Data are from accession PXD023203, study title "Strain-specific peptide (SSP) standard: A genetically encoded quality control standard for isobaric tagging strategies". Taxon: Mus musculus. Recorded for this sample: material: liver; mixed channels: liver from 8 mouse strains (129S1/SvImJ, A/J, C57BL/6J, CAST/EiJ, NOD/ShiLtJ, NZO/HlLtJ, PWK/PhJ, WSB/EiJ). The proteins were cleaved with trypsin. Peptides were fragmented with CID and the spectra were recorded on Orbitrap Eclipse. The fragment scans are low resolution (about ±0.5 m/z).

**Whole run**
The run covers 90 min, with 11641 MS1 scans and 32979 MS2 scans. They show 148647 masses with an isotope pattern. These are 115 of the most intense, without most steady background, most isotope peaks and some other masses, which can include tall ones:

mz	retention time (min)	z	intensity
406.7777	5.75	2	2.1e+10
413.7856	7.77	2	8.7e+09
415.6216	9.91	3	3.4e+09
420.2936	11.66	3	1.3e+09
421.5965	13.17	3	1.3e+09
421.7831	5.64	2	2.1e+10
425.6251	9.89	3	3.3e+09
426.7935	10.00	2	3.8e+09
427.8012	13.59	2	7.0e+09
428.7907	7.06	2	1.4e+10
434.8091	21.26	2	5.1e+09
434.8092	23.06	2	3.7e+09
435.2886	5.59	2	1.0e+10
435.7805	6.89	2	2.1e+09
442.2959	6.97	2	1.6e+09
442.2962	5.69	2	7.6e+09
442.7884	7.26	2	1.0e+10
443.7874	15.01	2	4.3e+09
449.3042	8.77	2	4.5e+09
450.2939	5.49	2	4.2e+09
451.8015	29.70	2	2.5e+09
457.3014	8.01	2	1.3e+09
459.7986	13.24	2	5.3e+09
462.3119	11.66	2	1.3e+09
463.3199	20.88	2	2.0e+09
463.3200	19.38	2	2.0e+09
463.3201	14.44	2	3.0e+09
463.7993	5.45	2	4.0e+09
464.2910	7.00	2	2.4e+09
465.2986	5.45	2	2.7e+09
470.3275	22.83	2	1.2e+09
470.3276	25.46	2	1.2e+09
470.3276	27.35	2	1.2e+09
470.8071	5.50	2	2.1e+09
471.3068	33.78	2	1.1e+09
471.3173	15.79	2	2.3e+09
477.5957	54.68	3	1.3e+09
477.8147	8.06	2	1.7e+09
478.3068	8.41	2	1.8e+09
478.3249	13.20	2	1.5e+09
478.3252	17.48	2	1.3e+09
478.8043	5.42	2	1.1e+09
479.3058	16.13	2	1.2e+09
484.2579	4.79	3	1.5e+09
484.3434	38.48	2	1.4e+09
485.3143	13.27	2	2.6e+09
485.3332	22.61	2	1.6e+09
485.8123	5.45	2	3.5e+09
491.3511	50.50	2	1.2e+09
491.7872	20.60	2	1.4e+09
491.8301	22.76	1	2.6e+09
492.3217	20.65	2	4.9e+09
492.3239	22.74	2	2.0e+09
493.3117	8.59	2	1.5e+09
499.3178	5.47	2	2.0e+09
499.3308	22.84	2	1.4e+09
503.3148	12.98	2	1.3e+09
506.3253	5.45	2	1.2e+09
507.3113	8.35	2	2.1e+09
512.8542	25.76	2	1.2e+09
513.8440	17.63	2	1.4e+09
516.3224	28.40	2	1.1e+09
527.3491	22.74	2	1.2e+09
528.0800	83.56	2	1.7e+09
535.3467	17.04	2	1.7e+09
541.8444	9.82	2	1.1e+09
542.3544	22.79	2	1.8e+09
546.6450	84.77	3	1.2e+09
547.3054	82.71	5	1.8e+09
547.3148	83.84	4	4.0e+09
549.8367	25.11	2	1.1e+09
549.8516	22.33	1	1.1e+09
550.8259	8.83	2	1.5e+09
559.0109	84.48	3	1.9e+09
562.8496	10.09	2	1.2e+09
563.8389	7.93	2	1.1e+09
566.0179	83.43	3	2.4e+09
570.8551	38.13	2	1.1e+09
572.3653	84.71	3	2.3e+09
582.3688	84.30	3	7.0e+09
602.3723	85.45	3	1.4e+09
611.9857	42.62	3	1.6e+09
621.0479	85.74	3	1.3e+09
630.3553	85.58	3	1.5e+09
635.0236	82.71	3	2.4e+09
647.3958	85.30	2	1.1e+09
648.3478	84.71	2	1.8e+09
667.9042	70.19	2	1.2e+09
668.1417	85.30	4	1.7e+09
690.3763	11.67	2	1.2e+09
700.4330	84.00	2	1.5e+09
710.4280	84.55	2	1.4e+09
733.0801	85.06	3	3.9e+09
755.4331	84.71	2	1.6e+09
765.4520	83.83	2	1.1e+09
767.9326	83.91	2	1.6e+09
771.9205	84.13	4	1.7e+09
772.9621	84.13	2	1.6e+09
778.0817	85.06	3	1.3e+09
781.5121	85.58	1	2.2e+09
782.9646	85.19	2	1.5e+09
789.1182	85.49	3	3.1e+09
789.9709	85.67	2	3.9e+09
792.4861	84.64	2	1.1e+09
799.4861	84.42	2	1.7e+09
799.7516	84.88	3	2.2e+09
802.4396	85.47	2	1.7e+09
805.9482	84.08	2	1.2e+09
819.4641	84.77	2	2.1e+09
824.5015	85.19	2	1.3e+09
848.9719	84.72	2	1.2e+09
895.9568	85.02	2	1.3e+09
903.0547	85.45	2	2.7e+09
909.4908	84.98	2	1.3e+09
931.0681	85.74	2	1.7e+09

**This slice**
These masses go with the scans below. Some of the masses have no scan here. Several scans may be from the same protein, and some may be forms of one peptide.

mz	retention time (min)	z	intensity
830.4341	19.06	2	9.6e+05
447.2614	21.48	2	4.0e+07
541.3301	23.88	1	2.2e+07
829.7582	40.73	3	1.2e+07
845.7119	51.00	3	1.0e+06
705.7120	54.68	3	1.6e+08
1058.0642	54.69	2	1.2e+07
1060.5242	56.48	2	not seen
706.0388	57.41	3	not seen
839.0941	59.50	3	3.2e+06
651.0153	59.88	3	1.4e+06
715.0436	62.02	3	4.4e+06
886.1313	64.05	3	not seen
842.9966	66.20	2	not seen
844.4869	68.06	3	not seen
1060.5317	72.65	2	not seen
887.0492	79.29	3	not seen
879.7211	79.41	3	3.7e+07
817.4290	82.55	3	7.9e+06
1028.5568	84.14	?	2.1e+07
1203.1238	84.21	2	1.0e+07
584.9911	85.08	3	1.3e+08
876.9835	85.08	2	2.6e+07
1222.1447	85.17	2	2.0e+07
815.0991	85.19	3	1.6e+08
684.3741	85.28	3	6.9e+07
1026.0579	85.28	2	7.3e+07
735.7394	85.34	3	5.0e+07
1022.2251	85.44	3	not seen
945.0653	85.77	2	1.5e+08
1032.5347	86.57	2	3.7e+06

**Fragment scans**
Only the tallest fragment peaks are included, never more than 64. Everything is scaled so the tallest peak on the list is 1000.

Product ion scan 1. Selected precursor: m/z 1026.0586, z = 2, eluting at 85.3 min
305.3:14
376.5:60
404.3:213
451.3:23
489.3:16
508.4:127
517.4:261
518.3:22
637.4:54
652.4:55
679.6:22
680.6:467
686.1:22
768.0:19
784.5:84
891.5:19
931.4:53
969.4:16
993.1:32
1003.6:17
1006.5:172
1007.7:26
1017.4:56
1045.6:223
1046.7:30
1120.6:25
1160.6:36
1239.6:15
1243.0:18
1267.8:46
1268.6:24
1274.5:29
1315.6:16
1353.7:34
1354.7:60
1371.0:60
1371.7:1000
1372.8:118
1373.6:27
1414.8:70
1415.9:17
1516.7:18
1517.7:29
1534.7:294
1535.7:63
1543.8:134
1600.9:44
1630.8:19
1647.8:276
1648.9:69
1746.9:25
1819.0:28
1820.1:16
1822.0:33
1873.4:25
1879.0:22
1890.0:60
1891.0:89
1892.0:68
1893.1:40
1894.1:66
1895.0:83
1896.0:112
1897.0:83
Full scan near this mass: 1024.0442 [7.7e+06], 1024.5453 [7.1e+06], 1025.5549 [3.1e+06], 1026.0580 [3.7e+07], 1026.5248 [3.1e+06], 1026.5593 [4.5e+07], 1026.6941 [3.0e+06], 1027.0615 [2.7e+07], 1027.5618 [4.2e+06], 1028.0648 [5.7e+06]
Interpreted peaks:
y1 +K[TMTpro]: 451.3
y2 +G: 508.4
y3 +E: 637.4
y4 +F: 784.5
y5 +F: 931.4
y6 +N: 1045.6
y7 +D: 1160.6
y8 +N: 1274.5
y9 +P: 1371.7
y10 +Y: 1534.7
y11 +L: 1647.8
b1 +[TMTpro]-V: 404.3
b2 +L: 517.4
b3 +Y: 680.6
b5 +PN: 891.5
b6 +D: 1006.5
b7 +N: 1120.6
b8 +F: 1267.8
b9 +F: 1414.8
b10 +E: 1543.8
b11 +G: 1600.9
y9-H2O: 1353.7
y9-NH3: 1354.7
y10-NH3: 1517.7
y11-NH3: 1630.8
a2: 489.3
a3: 652.4
b2 M+1: 518.3
b6 M+1: 1007.7
y6 M+1: 1046.7
b8 M+1: 1268.6
y9 M+1: 1372.8
b9 M+1: 1415.9
y10 M+1: 1535.7
y11 M+1: 1648.9
Proposed sequence: [TMTpro]-VLYPNDNFFEGK[TMTpro], 0.99
From: Glycogen phosphorylase, liver form (Pygl, Q9ET01) (or a close relative)

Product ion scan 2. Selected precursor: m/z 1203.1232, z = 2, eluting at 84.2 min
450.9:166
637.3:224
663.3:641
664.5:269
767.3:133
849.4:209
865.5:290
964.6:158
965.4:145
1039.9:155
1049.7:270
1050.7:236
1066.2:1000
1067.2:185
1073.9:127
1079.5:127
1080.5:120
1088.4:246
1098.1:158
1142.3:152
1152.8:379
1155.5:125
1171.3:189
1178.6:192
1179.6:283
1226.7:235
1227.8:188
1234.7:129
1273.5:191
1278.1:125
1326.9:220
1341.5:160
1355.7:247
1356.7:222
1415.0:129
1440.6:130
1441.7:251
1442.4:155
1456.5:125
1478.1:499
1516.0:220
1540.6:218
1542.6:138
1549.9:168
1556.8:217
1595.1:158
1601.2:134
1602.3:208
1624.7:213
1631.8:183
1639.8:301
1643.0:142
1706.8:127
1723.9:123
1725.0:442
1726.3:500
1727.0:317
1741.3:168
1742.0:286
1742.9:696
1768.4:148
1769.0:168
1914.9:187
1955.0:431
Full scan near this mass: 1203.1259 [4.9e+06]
Interpreted peaks:
y3 +EGK[TMTpro]: 637.3
y5 +ID: 865.5
y6 +V: 964.6
y7 +D: 1079.5
y8 +M[Oxidation]: 1226.7
y9^2+ +V: 663.3
b8: 1179.6
b9 +M[Oxidation]: 1326.9
b10 +D: 1441.7
b11 +V: 1540.6
b13 +ID: 1769.0
b15 +EG: 1955.0
y8 M+1: 1227.8
Proposed sequence: [TMTpro]-FVSSPEEVM[Oxidation]DVIDEGK[TMTpro], 0.90; else [TMTpro]-SVGDGETVEFDVVEGEK[TMTpro] selected as M+1, 0.05
More than one peptide fits the precursor and some of the fragments.
From: Kinesin heavy chain isoform 5C (Kif5c, P28738)

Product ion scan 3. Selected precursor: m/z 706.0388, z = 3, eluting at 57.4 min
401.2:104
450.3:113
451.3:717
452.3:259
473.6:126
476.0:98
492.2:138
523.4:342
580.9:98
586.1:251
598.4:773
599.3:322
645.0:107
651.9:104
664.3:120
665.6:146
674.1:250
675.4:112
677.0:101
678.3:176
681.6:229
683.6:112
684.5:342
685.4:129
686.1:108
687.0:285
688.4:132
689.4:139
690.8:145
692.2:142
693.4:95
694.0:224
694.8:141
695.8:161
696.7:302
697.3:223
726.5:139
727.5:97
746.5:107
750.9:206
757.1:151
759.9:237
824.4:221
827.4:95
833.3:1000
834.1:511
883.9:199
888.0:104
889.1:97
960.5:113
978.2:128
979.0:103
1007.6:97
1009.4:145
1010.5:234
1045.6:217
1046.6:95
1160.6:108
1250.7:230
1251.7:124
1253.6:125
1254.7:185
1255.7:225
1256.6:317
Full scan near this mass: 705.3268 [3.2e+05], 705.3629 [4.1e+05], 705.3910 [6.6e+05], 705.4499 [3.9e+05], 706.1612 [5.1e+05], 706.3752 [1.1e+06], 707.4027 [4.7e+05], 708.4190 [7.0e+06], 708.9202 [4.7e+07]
Interpreted peaks:
y1 +K[TMTpro]: 451.3
y2 +F: 598.4
y3 +Q: 726.5
y4 +T: 827.4
y7^2+ +VDE: 586.1
b3 +[TMTpro]-TEQ[Deamidated]: 664.3
b7: 1045.6
b7^2+: 523.4
b8 +D: 1160.6
b8^2+: 580.9
b10^2+ +ET: 695.8
b11^2+ +Q: 759.9
b12^2+ +F: 833.3
y1 M+1: 452.3
y2 M+1: 599.3
b7 M+1: 1046.6
Proposed sequence: [TMTpro]-TEQ[Deamidated]GPQVDETQFK[TMTpro], 0.65; else [TMTpro]-TEQGPQ[Deamidated]VDETQFK[TMTpro], 0.30
These differ only in where the modification sits.
From: Aldehyde dehydrogenase, mitochondrial (Aldh2, P47738)

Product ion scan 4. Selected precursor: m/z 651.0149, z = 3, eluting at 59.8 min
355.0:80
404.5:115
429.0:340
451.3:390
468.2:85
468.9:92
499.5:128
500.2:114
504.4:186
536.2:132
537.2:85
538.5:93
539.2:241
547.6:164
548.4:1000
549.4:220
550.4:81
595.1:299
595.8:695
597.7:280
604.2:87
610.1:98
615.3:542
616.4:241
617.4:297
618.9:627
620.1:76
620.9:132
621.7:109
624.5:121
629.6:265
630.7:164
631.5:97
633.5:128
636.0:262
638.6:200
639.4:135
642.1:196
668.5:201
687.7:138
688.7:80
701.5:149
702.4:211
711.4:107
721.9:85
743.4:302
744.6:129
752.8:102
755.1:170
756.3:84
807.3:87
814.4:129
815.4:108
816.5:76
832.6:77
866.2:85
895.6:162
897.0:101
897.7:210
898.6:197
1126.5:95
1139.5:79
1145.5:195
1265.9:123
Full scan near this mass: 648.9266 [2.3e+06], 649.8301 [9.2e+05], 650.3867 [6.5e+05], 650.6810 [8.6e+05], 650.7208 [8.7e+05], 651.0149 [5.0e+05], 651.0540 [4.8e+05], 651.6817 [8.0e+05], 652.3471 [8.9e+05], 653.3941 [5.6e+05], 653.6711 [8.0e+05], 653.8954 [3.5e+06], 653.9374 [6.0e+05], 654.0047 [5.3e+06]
Interpreted peaks:
y5: 615.3
y6 +Q: 743.4
y7^2+ +L: 429.0
b3^2+ +[TMTpro]-M[Oxidation]QQ: 355.0
b4 +V: 807.3
b9^2+: 668.5
y4-H2O: 500.2
y5 M+1: 616.4
y6 M+1: 744.6
Proposed sequence: [TMTpro]-M[Oxidation]QQVEASLQPETLR selected as M+1, 0.85; else something unlisted, 0.15
From: Serine protease inhibitor A3K (Serpina3k, P07759) (or a close relative)

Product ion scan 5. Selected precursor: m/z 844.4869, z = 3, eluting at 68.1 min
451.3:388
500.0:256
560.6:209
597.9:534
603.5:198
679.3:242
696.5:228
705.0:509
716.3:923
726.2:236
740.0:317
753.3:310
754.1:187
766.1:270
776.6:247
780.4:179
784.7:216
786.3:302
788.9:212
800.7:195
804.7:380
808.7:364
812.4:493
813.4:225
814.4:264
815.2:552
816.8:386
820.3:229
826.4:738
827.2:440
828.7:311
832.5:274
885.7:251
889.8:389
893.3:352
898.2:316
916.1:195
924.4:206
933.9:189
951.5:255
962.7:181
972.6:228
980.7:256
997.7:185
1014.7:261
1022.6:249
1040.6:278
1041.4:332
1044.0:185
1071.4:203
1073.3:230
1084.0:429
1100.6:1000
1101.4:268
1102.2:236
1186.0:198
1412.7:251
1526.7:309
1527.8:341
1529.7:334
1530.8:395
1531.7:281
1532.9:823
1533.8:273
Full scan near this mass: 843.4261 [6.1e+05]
Interpreted peaks:
y1 +K[TMTpro]: 451.3
y4 +SQS: 753.3
y7 +VAV: 1022.6
y8^2+ +P: 560.6
y11^2+ +PQS: 716.3
y12^2+ +Q: 780.4
y16^2+: 1014.7
b6: 972.6
b7 +Q: 1100.6
b10 +PQS: 1412.7
b14^2+: 889.8
b15^2+ +S: 933.9
b16^2+ +Q: 997.7
b17^2+ +S: 1041.4
y4 M+1: 754.1
Proposed sequence: [TMTpro]-QAQQIVQPQSPVAVSQSK[TMTpro], 0.80; else something unlisted, 0.20
From: Fibronectin (Fn1, P11276), if the peptide is right

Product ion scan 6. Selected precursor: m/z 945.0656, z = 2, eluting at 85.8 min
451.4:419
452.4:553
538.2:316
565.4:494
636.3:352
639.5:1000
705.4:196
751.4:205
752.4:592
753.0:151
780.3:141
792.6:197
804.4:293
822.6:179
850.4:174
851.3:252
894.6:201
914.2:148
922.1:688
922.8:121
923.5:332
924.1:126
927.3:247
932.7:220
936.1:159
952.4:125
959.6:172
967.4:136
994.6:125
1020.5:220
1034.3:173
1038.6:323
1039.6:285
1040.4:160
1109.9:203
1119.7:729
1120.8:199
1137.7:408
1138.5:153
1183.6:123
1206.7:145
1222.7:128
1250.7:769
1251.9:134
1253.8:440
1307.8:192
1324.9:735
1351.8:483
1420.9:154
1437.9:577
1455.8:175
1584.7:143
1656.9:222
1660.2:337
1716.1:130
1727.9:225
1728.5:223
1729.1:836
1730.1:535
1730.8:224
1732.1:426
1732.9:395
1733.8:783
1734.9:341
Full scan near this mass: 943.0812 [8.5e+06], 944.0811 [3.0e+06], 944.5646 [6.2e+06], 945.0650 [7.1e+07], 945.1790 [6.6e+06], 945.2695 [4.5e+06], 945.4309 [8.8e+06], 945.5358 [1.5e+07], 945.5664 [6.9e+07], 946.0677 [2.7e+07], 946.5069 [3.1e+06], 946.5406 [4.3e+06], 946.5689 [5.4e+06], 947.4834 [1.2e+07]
Interpreted peaks:
y1 +K[TMTpro]: 451.4
y3 +TS: 639.5
y4 +L: 752.4
y9: 1253.8
y10 +A: 1324.9
y11 +L: 1437.9
b1 +[TMTpro]-F: 452.4
b2 +L: 565.4
b3 +A: 636.3
b4 +S[Formyl]: 751.4
b5 +V: 850.4
b7 +ST: 1038.6
b8 +V: 1137.7
b9 +L: 1250.7
b10 +T: 1351.8
y10-NH3: 1307.8
b8-H2O: 1119.7
a5: 822.6
y11-NH3 or b11-H2O: 1420.9
parent-H2O^2+: 936.1
b8-H2O M+1: 1120.8
b8 M+1: 1138.5
b9 M+1: 1251.9
Proposed sequence: [TMTpro]-FLAS[Formyl]VSTVLTSK[TMTpro], 0.45; else [TMTpro]-FIAS[Formyl]VSTVLTSK[TMTpro], 0.45
The sequence fits with Ile and with Leu.
From: Hemoglobin subunit alpha (Hba, P01942) (or a close relative)

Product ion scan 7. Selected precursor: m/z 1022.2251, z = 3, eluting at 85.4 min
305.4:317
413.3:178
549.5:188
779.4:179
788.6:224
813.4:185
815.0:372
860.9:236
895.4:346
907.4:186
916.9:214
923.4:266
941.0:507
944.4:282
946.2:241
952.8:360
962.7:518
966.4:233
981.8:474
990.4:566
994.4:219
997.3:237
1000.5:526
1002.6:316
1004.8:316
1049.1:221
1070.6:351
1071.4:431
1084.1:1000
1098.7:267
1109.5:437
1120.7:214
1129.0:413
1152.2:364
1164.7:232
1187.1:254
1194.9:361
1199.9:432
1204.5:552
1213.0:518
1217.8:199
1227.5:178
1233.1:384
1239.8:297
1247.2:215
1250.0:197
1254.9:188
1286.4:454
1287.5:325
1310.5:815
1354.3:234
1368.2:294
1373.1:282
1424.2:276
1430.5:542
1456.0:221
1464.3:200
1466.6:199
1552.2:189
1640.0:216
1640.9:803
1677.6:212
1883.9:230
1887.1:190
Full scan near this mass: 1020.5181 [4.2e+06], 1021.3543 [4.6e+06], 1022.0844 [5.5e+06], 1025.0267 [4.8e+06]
Interpreted peaks: none made
Proposed sequence: no peptide assigned

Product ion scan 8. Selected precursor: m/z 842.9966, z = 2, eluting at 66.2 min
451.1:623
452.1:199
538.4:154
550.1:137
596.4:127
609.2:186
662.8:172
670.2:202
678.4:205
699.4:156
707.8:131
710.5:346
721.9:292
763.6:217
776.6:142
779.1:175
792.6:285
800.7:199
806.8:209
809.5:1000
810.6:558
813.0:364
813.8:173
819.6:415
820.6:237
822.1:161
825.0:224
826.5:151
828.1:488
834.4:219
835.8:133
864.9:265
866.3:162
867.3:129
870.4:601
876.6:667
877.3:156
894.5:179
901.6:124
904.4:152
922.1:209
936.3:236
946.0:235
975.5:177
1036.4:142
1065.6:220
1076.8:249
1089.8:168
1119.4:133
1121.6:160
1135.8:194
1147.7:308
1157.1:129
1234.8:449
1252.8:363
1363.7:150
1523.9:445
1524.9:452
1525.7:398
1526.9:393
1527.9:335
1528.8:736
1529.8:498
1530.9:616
Interpreted peaks:
y1 +K[TMTpro]: 451.1
y2 +S: 538.4
y3 +A: 609.2
y5 +PL: 819.6
y6 +G: 876.6
y7 +V: 975.5
y8 +N: 1089.8
y9 +Y: 1252.8
b2 +[TMTpro]-QY: 596.4
b3 +N: 710.5
b4 +V: 809.5
b8: 1147.7
b9 +S: 1234.8
b4-NH3: 792.6
y1 M+1: 452.1
b4 M+1: 810.6
y5 M+1: 820.6
Proposed sequence: [TMTpro]-QYNVGPLASK[TMTpro], 0.99
From: Fibronectin (Fn1, P11276)

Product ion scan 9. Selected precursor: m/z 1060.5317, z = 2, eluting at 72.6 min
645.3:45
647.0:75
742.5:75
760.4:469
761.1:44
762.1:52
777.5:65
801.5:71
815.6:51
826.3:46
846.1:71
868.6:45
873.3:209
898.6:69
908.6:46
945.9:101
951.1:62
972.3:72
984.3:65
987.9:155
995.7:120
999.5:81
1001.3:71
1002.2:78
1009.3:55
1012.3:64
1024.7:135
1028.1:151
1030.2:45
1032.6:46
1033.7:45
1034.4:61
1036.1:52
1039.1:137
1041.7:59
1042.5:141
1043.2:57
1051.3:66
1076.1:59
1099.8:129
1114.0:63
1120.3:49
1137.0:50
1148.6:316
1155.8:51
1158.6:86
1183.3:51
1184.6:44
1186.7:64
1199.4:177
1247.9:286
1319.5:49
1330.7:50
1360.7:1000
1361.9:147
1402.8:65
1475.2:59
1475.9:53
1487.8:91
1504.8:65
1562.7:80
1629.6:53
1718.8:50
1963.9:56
Interpreted peaks:
y9: 873.3
y11 +FQ: 1148.6
y13 +PD: 1360.7
y14 +D: 1475.9
y15 +S: 1562.7
y17 +VG: 1718.8
b4: 645.3
b5 +D: 760.4
b7 +PD: 972.3
b9 +FQ: 1247.9
b5-H2O: 742.5
y13 M+1: 1361.9
Proposed sequence: [TMTpro]-PVGSDPDFQPELSGAGSR, 0.90
From: Thioredoxin-like protein 1 (Txnl1, Q8CDN6)

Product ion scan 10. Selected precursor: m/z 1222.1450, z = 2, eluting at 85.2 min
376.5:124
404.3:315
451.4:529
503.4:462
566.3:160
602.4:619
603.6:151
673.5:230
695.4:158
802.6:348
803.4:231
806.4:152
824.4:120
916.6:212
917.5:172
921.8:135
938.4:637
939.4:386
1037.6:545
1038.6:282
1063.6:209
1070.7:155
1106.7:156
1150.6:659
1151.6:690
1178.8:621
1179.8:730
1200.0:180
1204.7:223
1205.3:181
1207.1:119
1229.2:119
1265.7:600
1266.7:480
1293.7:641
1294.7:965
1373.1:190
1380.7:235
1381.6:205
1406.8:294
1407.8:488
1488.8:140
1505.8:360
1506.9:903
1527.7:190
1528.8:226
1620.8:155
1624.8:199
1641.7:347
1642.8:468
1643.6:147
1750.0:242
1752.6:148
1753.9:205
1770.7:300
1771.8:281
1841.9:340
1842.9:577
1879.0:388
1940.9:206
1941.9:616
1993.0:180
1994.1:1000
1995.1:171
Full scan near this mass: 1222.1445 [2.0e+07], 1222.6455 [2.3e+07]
Interpreted peaks:
y1 +K[TMTpro]: 451.4
y2 +D: 566.3
y3 +E: 695.4
y4 +E: 824.4
y5 +N: 938.4
y6 +V: 1037.6
y7 +I: 1150.6
y8 +D: 1265.7
y9 +D: 1380.7
y10 +F: 1527.7
y11 +N: 1641.7
y12 +E: 1770.7
y13 +A: 1841.9
y13^2+: 921.8
y14 +V: 1940.9
b1 +[TMTpro]-V: 404.3
b2 +V: 503.4
b3 +V: 602.4
b4 +A: 673.5
b5 +E: 802.6
b6 +N: 916.6
b7 +F: 1063.6
b8 +D: 1178.8
b9 +D: 1293.7
b10 +I: 1406.8
b11 +V: 1505.8
b15: 1993.0
y4-H2O: 806.4
y11-NH3: 1624.8
y12-NH3: 1753.9
b11-NH3: 1488.8
a1: 376.5
b3 M+1: 603.6
y5 M+1: 939.4
y6 M+1: 1038.6
y8 M+1: 1266.7
y9 M+1: 1381.6
y12 M+1: 1771.8
Proposed sequence: [TMTpro]-VVVAENFDDIVNEEDK[TMTpro], 0.99
From: Protein disulfide-isomerase A3 (Pdia3, P27773)

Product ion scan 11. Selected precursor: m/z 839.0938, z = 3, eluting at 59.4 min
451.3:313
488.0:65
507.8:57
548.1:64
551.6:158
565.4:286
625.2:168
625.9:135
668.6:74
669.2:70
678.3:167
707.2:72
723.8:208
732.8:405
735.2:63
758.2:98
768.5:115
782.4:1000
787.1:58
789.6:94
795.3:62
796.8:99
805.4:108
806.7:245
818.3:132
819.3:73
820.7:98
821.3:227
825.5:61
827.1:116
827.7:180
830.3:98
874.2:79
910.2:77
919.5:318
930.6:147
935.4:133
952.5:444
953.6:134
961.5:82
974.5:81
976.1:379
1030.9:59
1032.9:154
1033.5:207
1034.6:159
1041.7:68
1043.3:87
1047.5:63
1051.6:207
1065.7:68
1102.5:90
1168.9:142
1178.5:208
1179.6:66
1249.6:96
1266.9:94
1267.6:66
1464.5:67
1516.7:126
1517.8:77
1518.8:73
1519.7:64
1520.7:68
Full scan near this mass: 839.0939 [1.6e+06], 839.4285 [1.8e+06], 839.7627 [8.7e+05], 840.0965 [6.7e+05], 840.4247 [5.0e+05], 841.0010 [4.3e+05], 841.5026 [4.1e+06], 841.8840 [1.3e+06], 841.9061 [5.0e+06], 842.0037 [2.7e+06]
Interpreted peaks:
y1 +K[TMTpro]: 451.3
y2 +N: 565.4
y5 +NC[Carbamidomethyl]L: 952.5
y6 +V: 1051.6
b6: 974.5
b7 +Q: 1102.5
b8 +F: 1249.6
b10^2+ +SQ: 732.8
b11^2+ +V: 782.4
b13^2+ +NC[Carbamidomethyl]: 919.5
b14^2+ +L: 976.1
b15^2+ +N: 1032.9
y11-H2O^2+: 827.1
y5 M+1: 953.6
Proposed sequence: [TMTpro]-GQHMSEQFSQVNC[Carbamidomethyl]LNK[TMTpro], 0.99
From: Glutathione S-transferase theta-2 (Gstt2, Q61133)

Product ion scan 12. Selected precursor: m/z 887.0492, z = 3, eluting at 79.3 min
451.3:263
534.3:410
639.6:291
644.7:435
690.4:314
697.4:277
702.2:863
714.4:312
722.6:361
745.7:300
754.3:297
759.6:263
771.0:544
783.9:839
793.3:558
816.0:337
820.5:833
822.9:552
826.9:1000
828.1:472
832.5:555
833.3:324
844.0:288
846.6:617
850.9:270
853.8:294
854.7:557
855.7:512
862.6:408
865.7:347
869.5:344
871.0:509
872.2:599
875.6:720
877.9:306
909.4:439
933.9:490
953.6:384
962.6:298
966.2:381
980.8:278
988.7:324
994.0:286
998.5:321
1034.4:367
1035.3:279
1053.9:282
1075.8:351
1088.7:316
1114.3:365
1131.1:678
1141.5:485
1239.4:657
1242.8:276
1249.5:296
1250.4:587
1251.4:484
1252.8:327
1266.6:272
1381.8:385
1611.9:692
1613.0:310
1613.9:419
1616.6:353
Interpreted peaks:
y6: 793.3
y9 +PNH: 1141.5
y10^2+ +H: 639.6
y11^2+ +D: 697.4
y15^2+: 953.6
y16^2+ +A: 988.7
b4: 754.3
b8: 1266.6
b9 +D: 1381.8
b10^2+ +H: 759.6
b12^2+ +PN: 865.7
b13^2+ +H: 933.9
b18^2+: 1239.4
b18^3+: 826.9
b8-NH3: 1249.5
Proposed sequence: [TMTpro]-YNTASYFDDHPNHPFTDEY with a sodium ion in place of a proton (+21.982 Da); the site is not settled, 0.90
From: 3-alpha-hydroxysteroid dehydrogenase type 1 (Akr1c14, Q91WT7)

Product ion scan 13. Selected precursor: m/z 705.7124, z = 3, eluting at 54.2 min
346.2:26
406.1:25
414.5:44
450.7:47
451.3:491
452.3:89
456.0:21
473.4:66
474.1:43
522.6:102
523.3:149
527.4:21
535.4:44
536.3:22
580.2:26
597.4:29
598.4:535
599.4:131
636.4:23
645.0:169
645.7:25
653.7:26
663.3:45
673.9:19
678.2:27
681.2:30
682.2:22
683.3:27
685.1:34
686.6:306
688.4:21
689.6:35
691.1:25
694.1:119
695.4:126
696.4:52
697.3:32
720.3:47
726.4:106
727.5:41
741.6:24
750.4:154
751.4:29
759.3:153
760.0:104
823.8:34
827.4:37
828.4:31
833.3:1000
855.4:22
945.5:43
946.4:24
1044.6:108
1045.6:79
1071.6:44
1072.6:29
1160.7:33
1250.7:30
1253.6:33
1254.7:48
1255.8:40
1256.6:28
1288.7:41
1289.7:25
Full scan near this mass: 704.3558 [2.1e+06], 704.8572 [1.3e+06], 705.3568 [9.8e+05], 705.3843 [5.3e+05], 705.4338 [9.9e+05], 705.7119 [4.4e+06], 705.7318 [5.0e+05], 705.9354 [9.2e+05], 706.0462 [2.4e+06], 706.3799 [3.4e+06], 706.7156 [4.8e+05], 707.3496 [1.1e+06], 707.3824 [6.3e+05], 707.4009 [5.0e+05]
Interpreted peaks:
y1 +K[TMTpro]: 451.3
y2 +F: 598.4
y3 +Q: 726.4
y4 +T: 827.4
y6 +DE: 1071.6
y12^2+: 855.4
b2 +[TMTpro]-TE: 535.4
b3 +Q: 663.3
b4 +G: 720.3
b6 +PQ: 945.5
b6^2+: 473.4
b7 +V: 1044.6
b7^2+: 522.6
b9 +DE: 1288.7
b9^2+: 645.0
b10^2+ +T: 695.4
b11^2+ +Q: 759.3
b12^2+ +F: 833.3
b10-H2O^2+: 686.6
b11-H2O^2+: 750.4
y1 M+1: 452.3
y2 M+1: 599.4
y3 M+1: 727.5
b6 M+1: 946.4
b7 M+1: 1045.6
y6 M+1: 1072.6
b9 M+1: 1289.7
Proposed sequence: [TMTpro]-TEQGPQVDETQFK[TMTpro], 0.99
From: Aldehyde dehydrogenase, mitochondrial (Aldh2, P47738)

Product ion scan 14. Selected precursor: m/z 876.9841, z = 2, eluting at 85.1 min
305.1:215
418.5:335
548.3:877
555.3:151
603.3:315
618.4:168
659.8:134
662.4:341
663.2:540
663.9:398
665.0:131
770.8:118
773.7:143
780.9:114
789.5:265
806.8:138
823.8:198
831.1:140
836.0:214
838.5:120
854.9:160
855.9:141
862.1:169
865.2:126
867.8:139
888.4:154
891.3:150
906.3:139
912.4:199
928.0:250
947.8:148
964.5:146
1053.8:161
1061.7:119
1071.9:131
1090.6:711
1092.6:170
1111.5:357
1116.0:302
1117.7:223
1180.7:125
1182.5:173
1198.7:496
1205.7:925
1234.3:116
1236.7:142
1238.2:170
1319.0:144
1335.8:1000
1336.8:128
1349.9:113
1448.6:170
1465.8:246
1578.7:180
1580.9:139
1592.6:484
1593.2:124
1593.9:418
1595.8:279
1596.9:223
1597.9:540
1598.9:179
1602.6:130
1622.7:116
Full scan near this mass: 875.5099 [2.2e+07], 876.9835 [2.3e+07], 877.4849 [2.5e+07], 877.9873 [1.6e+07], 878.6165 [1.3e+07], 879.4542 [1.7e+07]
Interpreted peaks:
y4: 548.3
y8: 964.5
y9 +F: 1111.5
y10 +S: 1198.7
y11 +H: 1335.8
b1 +[TMTpro]-L: 418.5
b2 +H: 555.3
b4 +SF: 789.5
b7 +VSD: 1090.6
b8 +D: 1205.7
b8^2+: 603.3
b10 +IF: 1465.8
y10-H2O: 1180.7
parent-H2O^2+: 867.8
y11 M+1: 1336.8
Proposed sequence: [TMTpro]-LHSFVSDDIFLR, 0.99
From: Glycogen phosphorylase, liver form (Pygl, Q9ET01)

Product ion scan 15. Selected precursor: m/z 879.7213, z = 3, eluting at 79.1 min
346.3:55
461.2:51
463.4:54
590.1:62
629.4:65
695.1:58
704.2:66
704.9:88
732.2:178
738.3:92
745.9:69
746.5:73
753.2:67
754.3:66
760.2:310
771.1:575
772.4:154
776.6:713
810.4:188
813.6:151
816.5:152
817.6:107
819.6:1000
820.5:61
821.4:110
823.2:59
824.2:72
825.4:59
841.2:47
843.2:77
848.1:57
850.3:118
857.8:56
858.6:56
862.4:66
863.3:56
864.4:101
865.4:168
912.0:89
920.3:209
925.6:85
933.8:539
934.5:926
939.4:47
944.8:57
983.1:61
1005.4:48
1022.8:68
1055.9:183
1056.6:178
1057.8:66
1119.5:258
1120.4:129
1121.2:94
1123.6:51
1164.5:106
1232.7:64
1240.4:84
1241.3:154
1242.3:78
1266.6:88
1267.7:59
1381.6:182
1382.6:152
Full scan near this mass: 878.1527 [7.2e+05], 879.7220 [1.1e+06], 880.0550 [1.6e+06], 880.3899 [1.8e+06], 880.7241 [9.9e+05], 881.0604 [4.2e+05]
Compared with scan 12, this peptide measures about 21.98 Da lighter. Recurring here: scan 12's b8, b9, b12^2+ and b13^2+. Moved by the same mass, divided by the ion's charge: that scan's b18^3+ to 819.6, y6 to 771.1, y9 to 1119.5.
Interpreted peaks:
y6: 771.1
y9 +PNH: 1119.5
b8: 1266.6
b9 +D: 1381.6
b10^2+ +H: 760.2
b12^2+ +PN: 865.4
b13^2+ +H: 933.8
b15^2+ +PF: 1055.9
b16^3+ +T: 738.3
b17^2+ +D: 1164.5
b17^3+: 776.6
b18^3+ +E: 819.6
y6-H2O: 753.2
y8-NH3: 1005.4
a7: 1123.6
y9 M+1: 1120.4
b8 M+1: 1267.7
b9 M+1: 1382.6
Proposed sequence: [TMTpro]-YNTASYFDDHPNHPFTDEY, 0.99
From: 3-alpha-hydroxysteroid dehydrogenase type 1 (Akr1c14, Q91WT7)

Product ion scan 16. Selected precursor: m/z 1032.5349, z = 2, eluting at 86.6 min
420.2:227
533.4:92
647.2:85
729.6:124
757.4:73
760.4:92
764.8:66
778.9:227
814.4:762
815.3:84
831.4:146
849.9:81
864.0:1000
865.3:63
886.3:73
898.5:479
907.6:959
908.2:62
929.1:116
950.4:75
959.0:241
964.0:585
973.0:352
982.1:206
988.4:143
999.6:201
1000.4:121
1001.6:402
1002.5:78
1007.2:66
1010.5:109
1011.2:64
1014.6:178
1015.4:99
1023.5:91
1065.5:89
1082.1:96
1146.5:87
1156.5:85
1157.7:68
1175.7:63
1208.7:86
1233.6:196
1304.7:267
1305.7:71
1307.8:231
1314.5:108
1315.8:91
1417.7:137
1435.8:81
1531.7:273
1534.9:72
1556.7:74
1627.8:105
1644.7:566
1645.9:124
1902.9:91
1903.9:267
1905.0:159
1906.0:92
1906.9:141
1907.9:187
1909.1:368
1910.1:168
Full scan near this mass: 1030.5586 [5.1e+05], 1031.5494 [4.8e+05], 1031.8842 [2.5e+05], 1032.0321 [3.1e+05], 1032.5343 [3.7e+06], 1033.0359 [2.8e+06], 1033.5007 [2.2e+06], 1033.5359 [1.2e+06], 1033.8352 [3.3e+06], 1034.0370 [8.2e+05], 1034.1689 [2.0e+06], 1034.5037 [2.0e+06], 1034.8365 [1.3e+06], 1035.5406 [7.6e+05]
Interpreted peaks: none made
Proposed sequence: unidentified

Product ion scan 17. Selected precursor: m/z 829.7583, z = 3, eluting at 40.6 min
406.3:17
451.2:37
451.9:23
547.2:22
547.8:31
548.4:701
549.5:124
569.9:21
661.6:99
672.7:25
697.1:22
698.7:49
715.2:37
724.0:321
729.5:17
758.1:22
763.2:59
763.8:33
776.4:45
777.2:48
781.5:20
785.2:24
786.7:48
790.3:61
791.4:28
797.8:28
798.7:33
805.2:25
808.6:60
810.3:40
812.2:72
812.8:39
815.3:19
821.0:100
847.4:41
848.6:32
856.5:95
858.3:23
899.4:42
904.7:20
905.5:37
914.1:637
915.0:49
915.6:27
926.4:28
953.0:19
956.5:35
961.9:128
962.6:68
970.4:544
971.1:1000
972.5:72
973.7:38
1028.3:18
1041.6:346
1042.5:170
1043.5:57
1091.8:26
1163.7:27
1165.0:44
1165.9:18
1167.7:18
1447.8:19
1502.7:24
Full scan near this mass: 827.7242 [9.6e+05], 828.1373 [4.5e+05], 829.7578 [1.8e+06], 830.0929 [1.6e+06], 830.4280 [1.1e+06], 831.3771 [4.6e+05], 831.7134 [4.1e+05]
Interpreted peaks:
y2 +PK[TMTpro]: 548.4
y3 +I: 661.6
y4 +D: 776.4
y6 +DA: 962.6
y7 +E: 1091.8
y11^2+: 724.0
b5: 926.4
b6 +D: 1041.6
b7^2+ +P: 569.9
b12^2+: 821.0
b13^2+ +A: 856.5
b14^2+ +D: 914.1
b15^2+ +I: 970.4
b15-H2O^2+ or b15-NH3^2+: 961.9
y2 M+1: 549.5
b6 M+1: 1042.5
Proposed sequence: [TMTpro]-QHLENDPGSNEDADIPK[TMTpro], 0.99
From: Thioredoxin-like protein 1 (Txnl1, Q8CDN6)

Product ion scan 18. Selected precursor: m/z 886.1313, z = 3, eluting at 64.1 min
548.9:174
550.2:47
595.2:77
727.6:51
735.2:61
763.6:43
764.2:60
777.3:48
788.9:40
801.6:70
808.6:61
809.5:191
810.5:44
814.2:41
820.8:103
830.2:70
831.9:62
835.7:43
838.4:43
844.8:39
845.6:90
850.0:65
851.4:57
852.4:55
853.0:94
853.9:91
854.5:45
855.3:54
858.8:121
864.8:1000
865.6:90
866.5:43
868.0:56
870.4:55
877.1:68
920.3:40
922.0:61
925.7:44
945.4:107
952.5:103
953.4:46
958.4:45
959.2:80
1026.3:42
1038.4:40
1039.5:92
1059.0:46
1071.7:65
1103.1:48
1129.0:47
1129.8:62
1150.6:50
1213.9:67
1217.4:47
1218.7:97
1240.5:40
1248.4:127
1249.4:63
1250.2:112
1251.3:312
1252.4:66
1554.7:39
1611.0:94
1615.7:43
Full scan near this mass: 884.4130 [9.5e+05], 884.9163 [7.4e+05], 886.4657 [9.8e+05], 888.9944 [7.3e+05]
Interpreted peaks:
y6: 952.5
y7 +S: 1039.5
y15^2+: 1103.1
b4^2+: 548.9
b9^2+: 809.5
b10^2+ +S: 853.0
y6 M+1: 953.4
Proposed sequence: [TMTpro]-M[Oxidation]K[TMTpro]PDFSSAESPEMSGK[TMTpro], 0.90
From: Dehydrogenase/reductase SDR family member 1 (Dhrs1, Q99L04)

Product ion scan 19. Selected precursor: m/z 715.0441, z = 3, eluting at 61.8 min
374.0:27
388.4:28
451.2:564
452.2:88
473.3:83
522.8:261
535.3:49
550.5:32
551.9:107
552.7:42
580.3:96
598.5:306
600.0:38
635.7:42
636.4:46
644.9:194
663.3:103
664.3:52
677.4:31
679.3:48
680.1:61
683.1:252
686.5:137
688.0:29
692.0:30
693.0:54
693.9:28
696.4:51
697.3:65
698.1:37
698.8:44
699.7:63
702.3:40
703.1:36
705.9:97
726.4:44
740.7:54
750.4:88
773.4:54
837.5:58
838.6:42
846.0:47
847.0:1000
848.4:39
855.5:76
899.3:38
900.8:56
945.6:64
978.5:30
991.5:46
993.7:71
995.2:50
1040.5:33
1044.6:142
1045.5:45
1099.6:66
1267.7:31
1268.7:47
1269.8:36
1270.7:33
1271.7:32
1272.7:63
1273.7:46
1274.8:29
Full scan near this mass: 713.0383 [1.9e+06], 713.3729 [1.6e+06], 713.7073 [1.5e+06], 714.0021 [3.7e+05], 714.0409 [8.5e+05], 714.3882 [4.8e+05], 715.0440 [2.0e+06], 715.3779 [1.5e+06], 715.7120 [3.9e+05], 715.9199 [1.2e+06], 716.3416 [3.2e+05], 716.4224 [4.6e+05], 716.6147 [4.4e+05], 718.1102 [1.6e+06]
Compared with scan 13, the neutral mass is about 28.00 Da heavier. The peaks in common include that scan's b6, b6^2+, b7, b7^2+, b9^2+, y1, y2 and y3. Moved by the same mass, divided by the ion's charge: that scan's b12^2+ to 847.0, y4 to 855.5, y6 to 1099.6.
Interpreted peaks:
y1 +K[TMTpro]: 451.2
y2 +F: 598.5
y3 +Q: 726.4
y4 +T[Formyl]: 855.5
y6 +DE: 1099.6
y6^2+: 550.5
y7^2+ +V: 600.0
b2 +[TMTpro]-TE: 535.3
b3 +Q: 663.3
b6 +GPQ: 945.6
b6^2+: 473.3
b7 +V: 1044.6
b7^2+: 522.8
b9^2+ +DE: 644.9
b12^2+ +T[Formyl]QF: 847.0
y4-H2O: 837.5
b8^2+ or y2-H2O: 580.3
y1 M+1: 452.2
b3 M+1: 664.3
b7 M+1: 1045.5
Proposed sequence: [TMTpro]-TEQGPQVDET[Formyl]QFK[TMTpro], 0.90
From: Aldehyde dehydrogenase, mitochondrial (Aldh2, P47738)

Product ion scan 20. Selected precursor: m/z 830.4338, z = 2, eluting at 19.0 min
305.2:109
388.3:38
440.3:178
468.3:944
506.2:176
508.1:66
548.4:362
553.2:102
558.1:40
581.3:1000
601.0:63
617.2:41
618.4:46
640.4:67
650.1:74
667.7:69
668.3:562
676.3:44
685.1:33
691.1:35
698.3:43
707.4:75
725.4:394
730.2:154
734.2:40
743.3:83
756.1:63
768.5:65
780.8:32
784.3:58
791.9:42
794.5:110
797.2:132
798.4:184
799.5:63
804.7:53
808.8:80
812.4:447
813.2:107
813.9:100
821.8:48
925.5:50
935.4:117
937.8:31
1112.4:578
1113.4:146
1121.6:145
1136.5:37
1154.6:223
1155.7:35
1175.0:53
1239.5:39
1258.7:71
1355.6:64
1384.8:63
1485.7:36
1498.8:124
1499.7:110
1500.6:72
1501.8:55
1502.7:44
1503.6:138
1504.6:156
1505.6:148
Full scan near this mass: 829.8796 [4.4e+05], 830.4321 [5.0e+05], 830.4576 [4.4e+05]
Interpreted peaks:
y4: 506.2
y8: 935.4
y8^2+: 468.3
y10 +SV: 1121.6
y11 +H: 1258.7
b4: 725.4
b5 +S: 812.4
b6 +L: 925.5
b8 +ND: 1154.6
b10 +TE: 1384.8
b11 +T: 1485.7
b11^2+: 743.3
b4-H2O: 707.4
b5-H2O: 794.5
b8-H2O: 1136.5
b5 M+1: 813.2
b8 M+1: 1155.7
Proposed sequence: [TMTpro]-PHSVSLNDTETR, 0.99
From: Vesicle-associated membrane protein-associated protein A (Vapa, Q9WV55)

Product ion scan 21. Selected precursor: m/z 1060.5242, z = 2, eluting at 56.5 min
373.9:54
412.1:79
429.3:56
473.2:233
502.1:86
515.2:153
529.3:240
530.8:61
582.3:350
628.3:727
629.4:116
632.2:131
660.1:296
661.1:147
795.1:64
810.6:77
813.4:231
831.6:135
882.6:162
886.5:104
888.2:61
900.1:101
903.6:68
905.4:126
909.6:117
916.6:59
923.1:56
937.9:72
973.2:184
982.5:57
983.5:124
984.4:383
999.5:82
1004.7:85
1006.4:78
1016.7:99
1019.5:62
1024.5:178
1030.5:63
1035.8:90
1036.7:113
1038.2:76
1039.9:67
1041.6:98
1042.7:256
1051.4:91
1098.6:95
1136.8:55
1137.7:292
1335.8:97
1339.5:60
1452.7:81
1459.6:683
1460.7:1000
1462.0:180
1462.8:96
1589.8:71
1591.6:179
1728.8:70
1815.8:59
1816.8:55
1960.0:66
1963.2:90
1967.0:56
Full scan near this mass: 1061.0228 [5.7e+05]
Interpreted peaks:
y8: 983.5
y9 +D: 1098.6
y12 +PYT: 1459.6
b2 +[TMTpro]-SH: 529.3
b3 +M: 660.1
b14^2+: 973.2
a3: 632.2
b3 M+1: 661.1
Proposed sequence: [TMTpro]-SHMPYTDAMIHEVQR selected as M+1, 0.99
From: Cytochrome P450 2C29 (Cyp2c29, Q64458) (or a close relative)

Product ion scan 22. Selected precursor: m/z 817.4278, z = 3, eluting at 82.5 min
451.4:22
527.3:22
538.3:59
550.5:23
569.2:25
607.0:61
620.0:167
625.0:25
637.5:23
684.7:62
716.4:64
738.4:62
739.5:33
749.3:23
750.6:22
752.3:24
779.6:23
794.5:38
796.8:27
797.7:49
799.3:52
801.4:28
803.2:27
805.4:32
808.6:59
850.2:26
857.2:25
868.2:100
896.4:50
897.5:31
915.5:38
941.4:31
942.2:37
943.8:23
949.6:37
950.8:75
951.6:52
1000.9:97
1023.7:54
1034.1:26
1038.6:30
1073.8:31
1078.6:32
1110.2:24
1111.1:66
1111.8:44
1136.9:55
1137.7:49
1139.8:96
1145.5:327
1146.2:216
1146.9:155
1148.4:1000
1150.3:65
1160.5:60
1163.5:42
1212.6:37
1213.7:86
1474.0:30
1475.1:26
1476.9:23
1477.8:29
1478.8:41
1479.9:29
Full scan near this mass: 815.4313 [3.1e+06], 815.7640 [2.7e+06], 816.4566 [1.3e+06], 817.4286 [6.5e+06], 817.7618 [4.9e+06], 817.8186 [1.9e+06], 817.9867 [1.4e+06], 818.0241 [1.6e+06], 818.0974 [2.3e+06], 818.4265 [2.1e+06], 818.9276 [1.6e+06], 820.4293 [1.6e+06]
Interpreted peaks: none made
Proposed sequence: unknown

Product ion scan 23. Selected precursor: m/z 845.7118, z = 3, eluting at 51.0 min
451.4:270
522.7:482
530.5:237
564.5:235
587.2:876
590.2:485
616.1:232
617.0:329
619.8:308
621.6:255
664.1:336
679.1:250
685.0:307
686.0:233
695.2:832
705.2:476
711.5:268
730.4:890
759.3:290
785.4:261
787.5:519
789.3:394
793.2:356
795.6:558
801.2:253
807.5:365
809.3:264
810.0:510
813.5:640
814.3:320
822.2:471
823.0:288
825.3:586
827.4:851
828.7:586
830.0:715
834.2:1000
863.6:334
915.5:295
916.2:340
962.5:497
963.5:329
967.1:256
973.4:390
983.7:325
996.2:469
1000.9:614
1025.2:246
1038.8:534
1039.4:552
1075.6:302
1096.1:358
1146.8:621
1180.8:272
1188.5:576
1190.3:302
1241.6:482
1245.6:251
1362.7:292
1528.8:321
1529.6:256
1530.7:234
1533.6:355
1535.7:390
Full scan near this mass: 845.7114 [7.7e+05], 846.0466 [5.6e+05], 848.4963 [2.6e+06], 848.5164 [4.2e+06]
Interpreted peaks:
y5: 590.2
y6 +D: 705.2
y7 +E: 834.2
y17^2+: 1000.9
b6^2+: 522.7
b7^2+ +E: 587.2
b9^2+ +SE: 695.2
b11^2+ +AL: 787.5
b13^2+ +QE: 916.2
b14^2+ +D: 973.4
b15^2+ +M: 1038.8
b18^2+ +LGN: 1180.8
b8-H2O^2+: 621.6
Proposed sequence: [TMTpro]-DDENHEESEALQEDMLGNR, 0.99
From: Cell division cycle and apoptosis regulator protein 1 (Ccar1, Q8CH18)

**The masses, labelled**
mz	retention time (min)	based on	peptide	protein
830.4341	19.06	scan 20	[TMTpro]-PHSVSLNDTETR	Vapa
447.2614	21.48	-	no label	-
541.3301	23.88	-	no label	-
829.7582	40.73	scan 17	[TMTpro]-QHLENDPGSNEDADIPK[TMTpro]	Txnl1
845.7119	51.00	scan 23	[TMTpro]-DDENHEESEALQEDMLGNR	Ccar1
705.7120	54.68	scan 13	[TMTpro]-TEQGPQVDETQFK[TMTpro]	Aldh2
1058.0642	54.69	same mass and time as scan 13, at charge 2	[TMTpro]-TEQGPQVDETQFK[TMTpro]	Aldh2
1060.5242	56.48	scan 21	[TMTpro]-SHMPYTDAMIHEVQR selected as M+1	Cyp2c29 (or a close relative)
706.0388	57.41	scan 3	[TMTpro]-TEQ[Deamidated]GPQVDETQFK[TMTpro] (site uncertain)	Aldh2
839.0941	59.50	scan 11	[TMTpro]-GQHMSEQFSQVNC[Carbamidomethyl]LNK[TMTpro]	Gstt2
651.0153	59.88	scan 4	[TMTpro]-M[Oxidation]QQVEASLQPETLR selected as M+1	Serpina3k (or a close relative)
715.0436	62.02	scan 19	[TMTpro]-TEQGPQVDET[Formyl]QFK[TMTpro]	Aldh2
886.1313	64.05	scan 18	[TMTpro]-M[Oxidation]K[TMTpro]PDFSSAESPEMSGK[TMTpro]	Dhrs1
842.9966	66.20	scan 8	[TMTpro]-QYNVGPLASK[TMTpro]	Fn1
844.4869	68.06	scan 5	[TMTpro]-QAQQIVQPQSPVAVSQSK[TMTpro] (uncertain)	Fn1, if the peptide is right
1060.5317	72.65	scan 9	[TMTpro]-PVGSDPDFQPELSGAGSR	Txnl1
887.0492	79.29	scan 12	[TMTpro]-YNTASYFDDHPNHPFTDEY with a sodium ion in place of a proton (+21.982 Da); the site is not settled	Akr1c14
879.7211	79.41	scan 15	[TMTpro]-YNTASYFDDHPNHPFTDEY	Akr1c14
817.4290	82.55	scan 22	no label	-
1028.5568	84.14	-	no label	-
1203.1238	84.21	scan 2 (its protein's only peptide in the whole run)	[TMTpro]-FVSSPEEVM[Oxidation]DVIDEGK[TMTpro]	Kif5c (rests on one peptide)
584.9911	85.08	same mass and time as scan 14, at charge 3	[TMTpro]-LHSFVSDDIFLR	Pygl
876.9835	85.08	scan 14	[TMTpro]-LHSFVSDDIFLR	Pygl
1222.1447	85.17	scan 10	[TMTpro]-VVVAENFDDIVNEEDK[TMTpro]	Pdia3
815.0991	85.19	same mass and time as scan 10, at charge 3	[TMTpro]-VVVAENFDDIVNEEDK[TMTpro]	Pdia3
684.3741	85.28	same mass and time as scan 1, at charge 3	[TMTpro]-VLYPNDNFFEGK[TMTpro]	Pygl (or a close relative)
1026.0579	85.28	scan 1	[TMTpro]-VLYPNDNFFEGK[TMTpro]	Pygl (or a close relative)
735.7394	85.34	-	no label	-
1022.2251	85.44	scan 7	no label	-
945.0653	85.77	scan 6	[TMTpro]-FLAS[Formyl]VSTVLTSK[TMTpro] (I or L uncertain)	Hba (or a close relative)
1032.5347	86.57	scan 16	no label	-

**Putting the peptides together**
- Scans 1 and 14: 2 peptides of Glycogen phosphorylase, liver form (Pygl, Q9ET01). These scans cover residues 279-290 and 522-533 of its 850 residues. 1 of the peptides could also come from a close relative.
- Scans 9 and 17: 2 peptides of Thioredoxin-like protein 1 (Txnl1, Q8CDN6). These scans cover residues 6-23 and 105-121 of its 289 residues.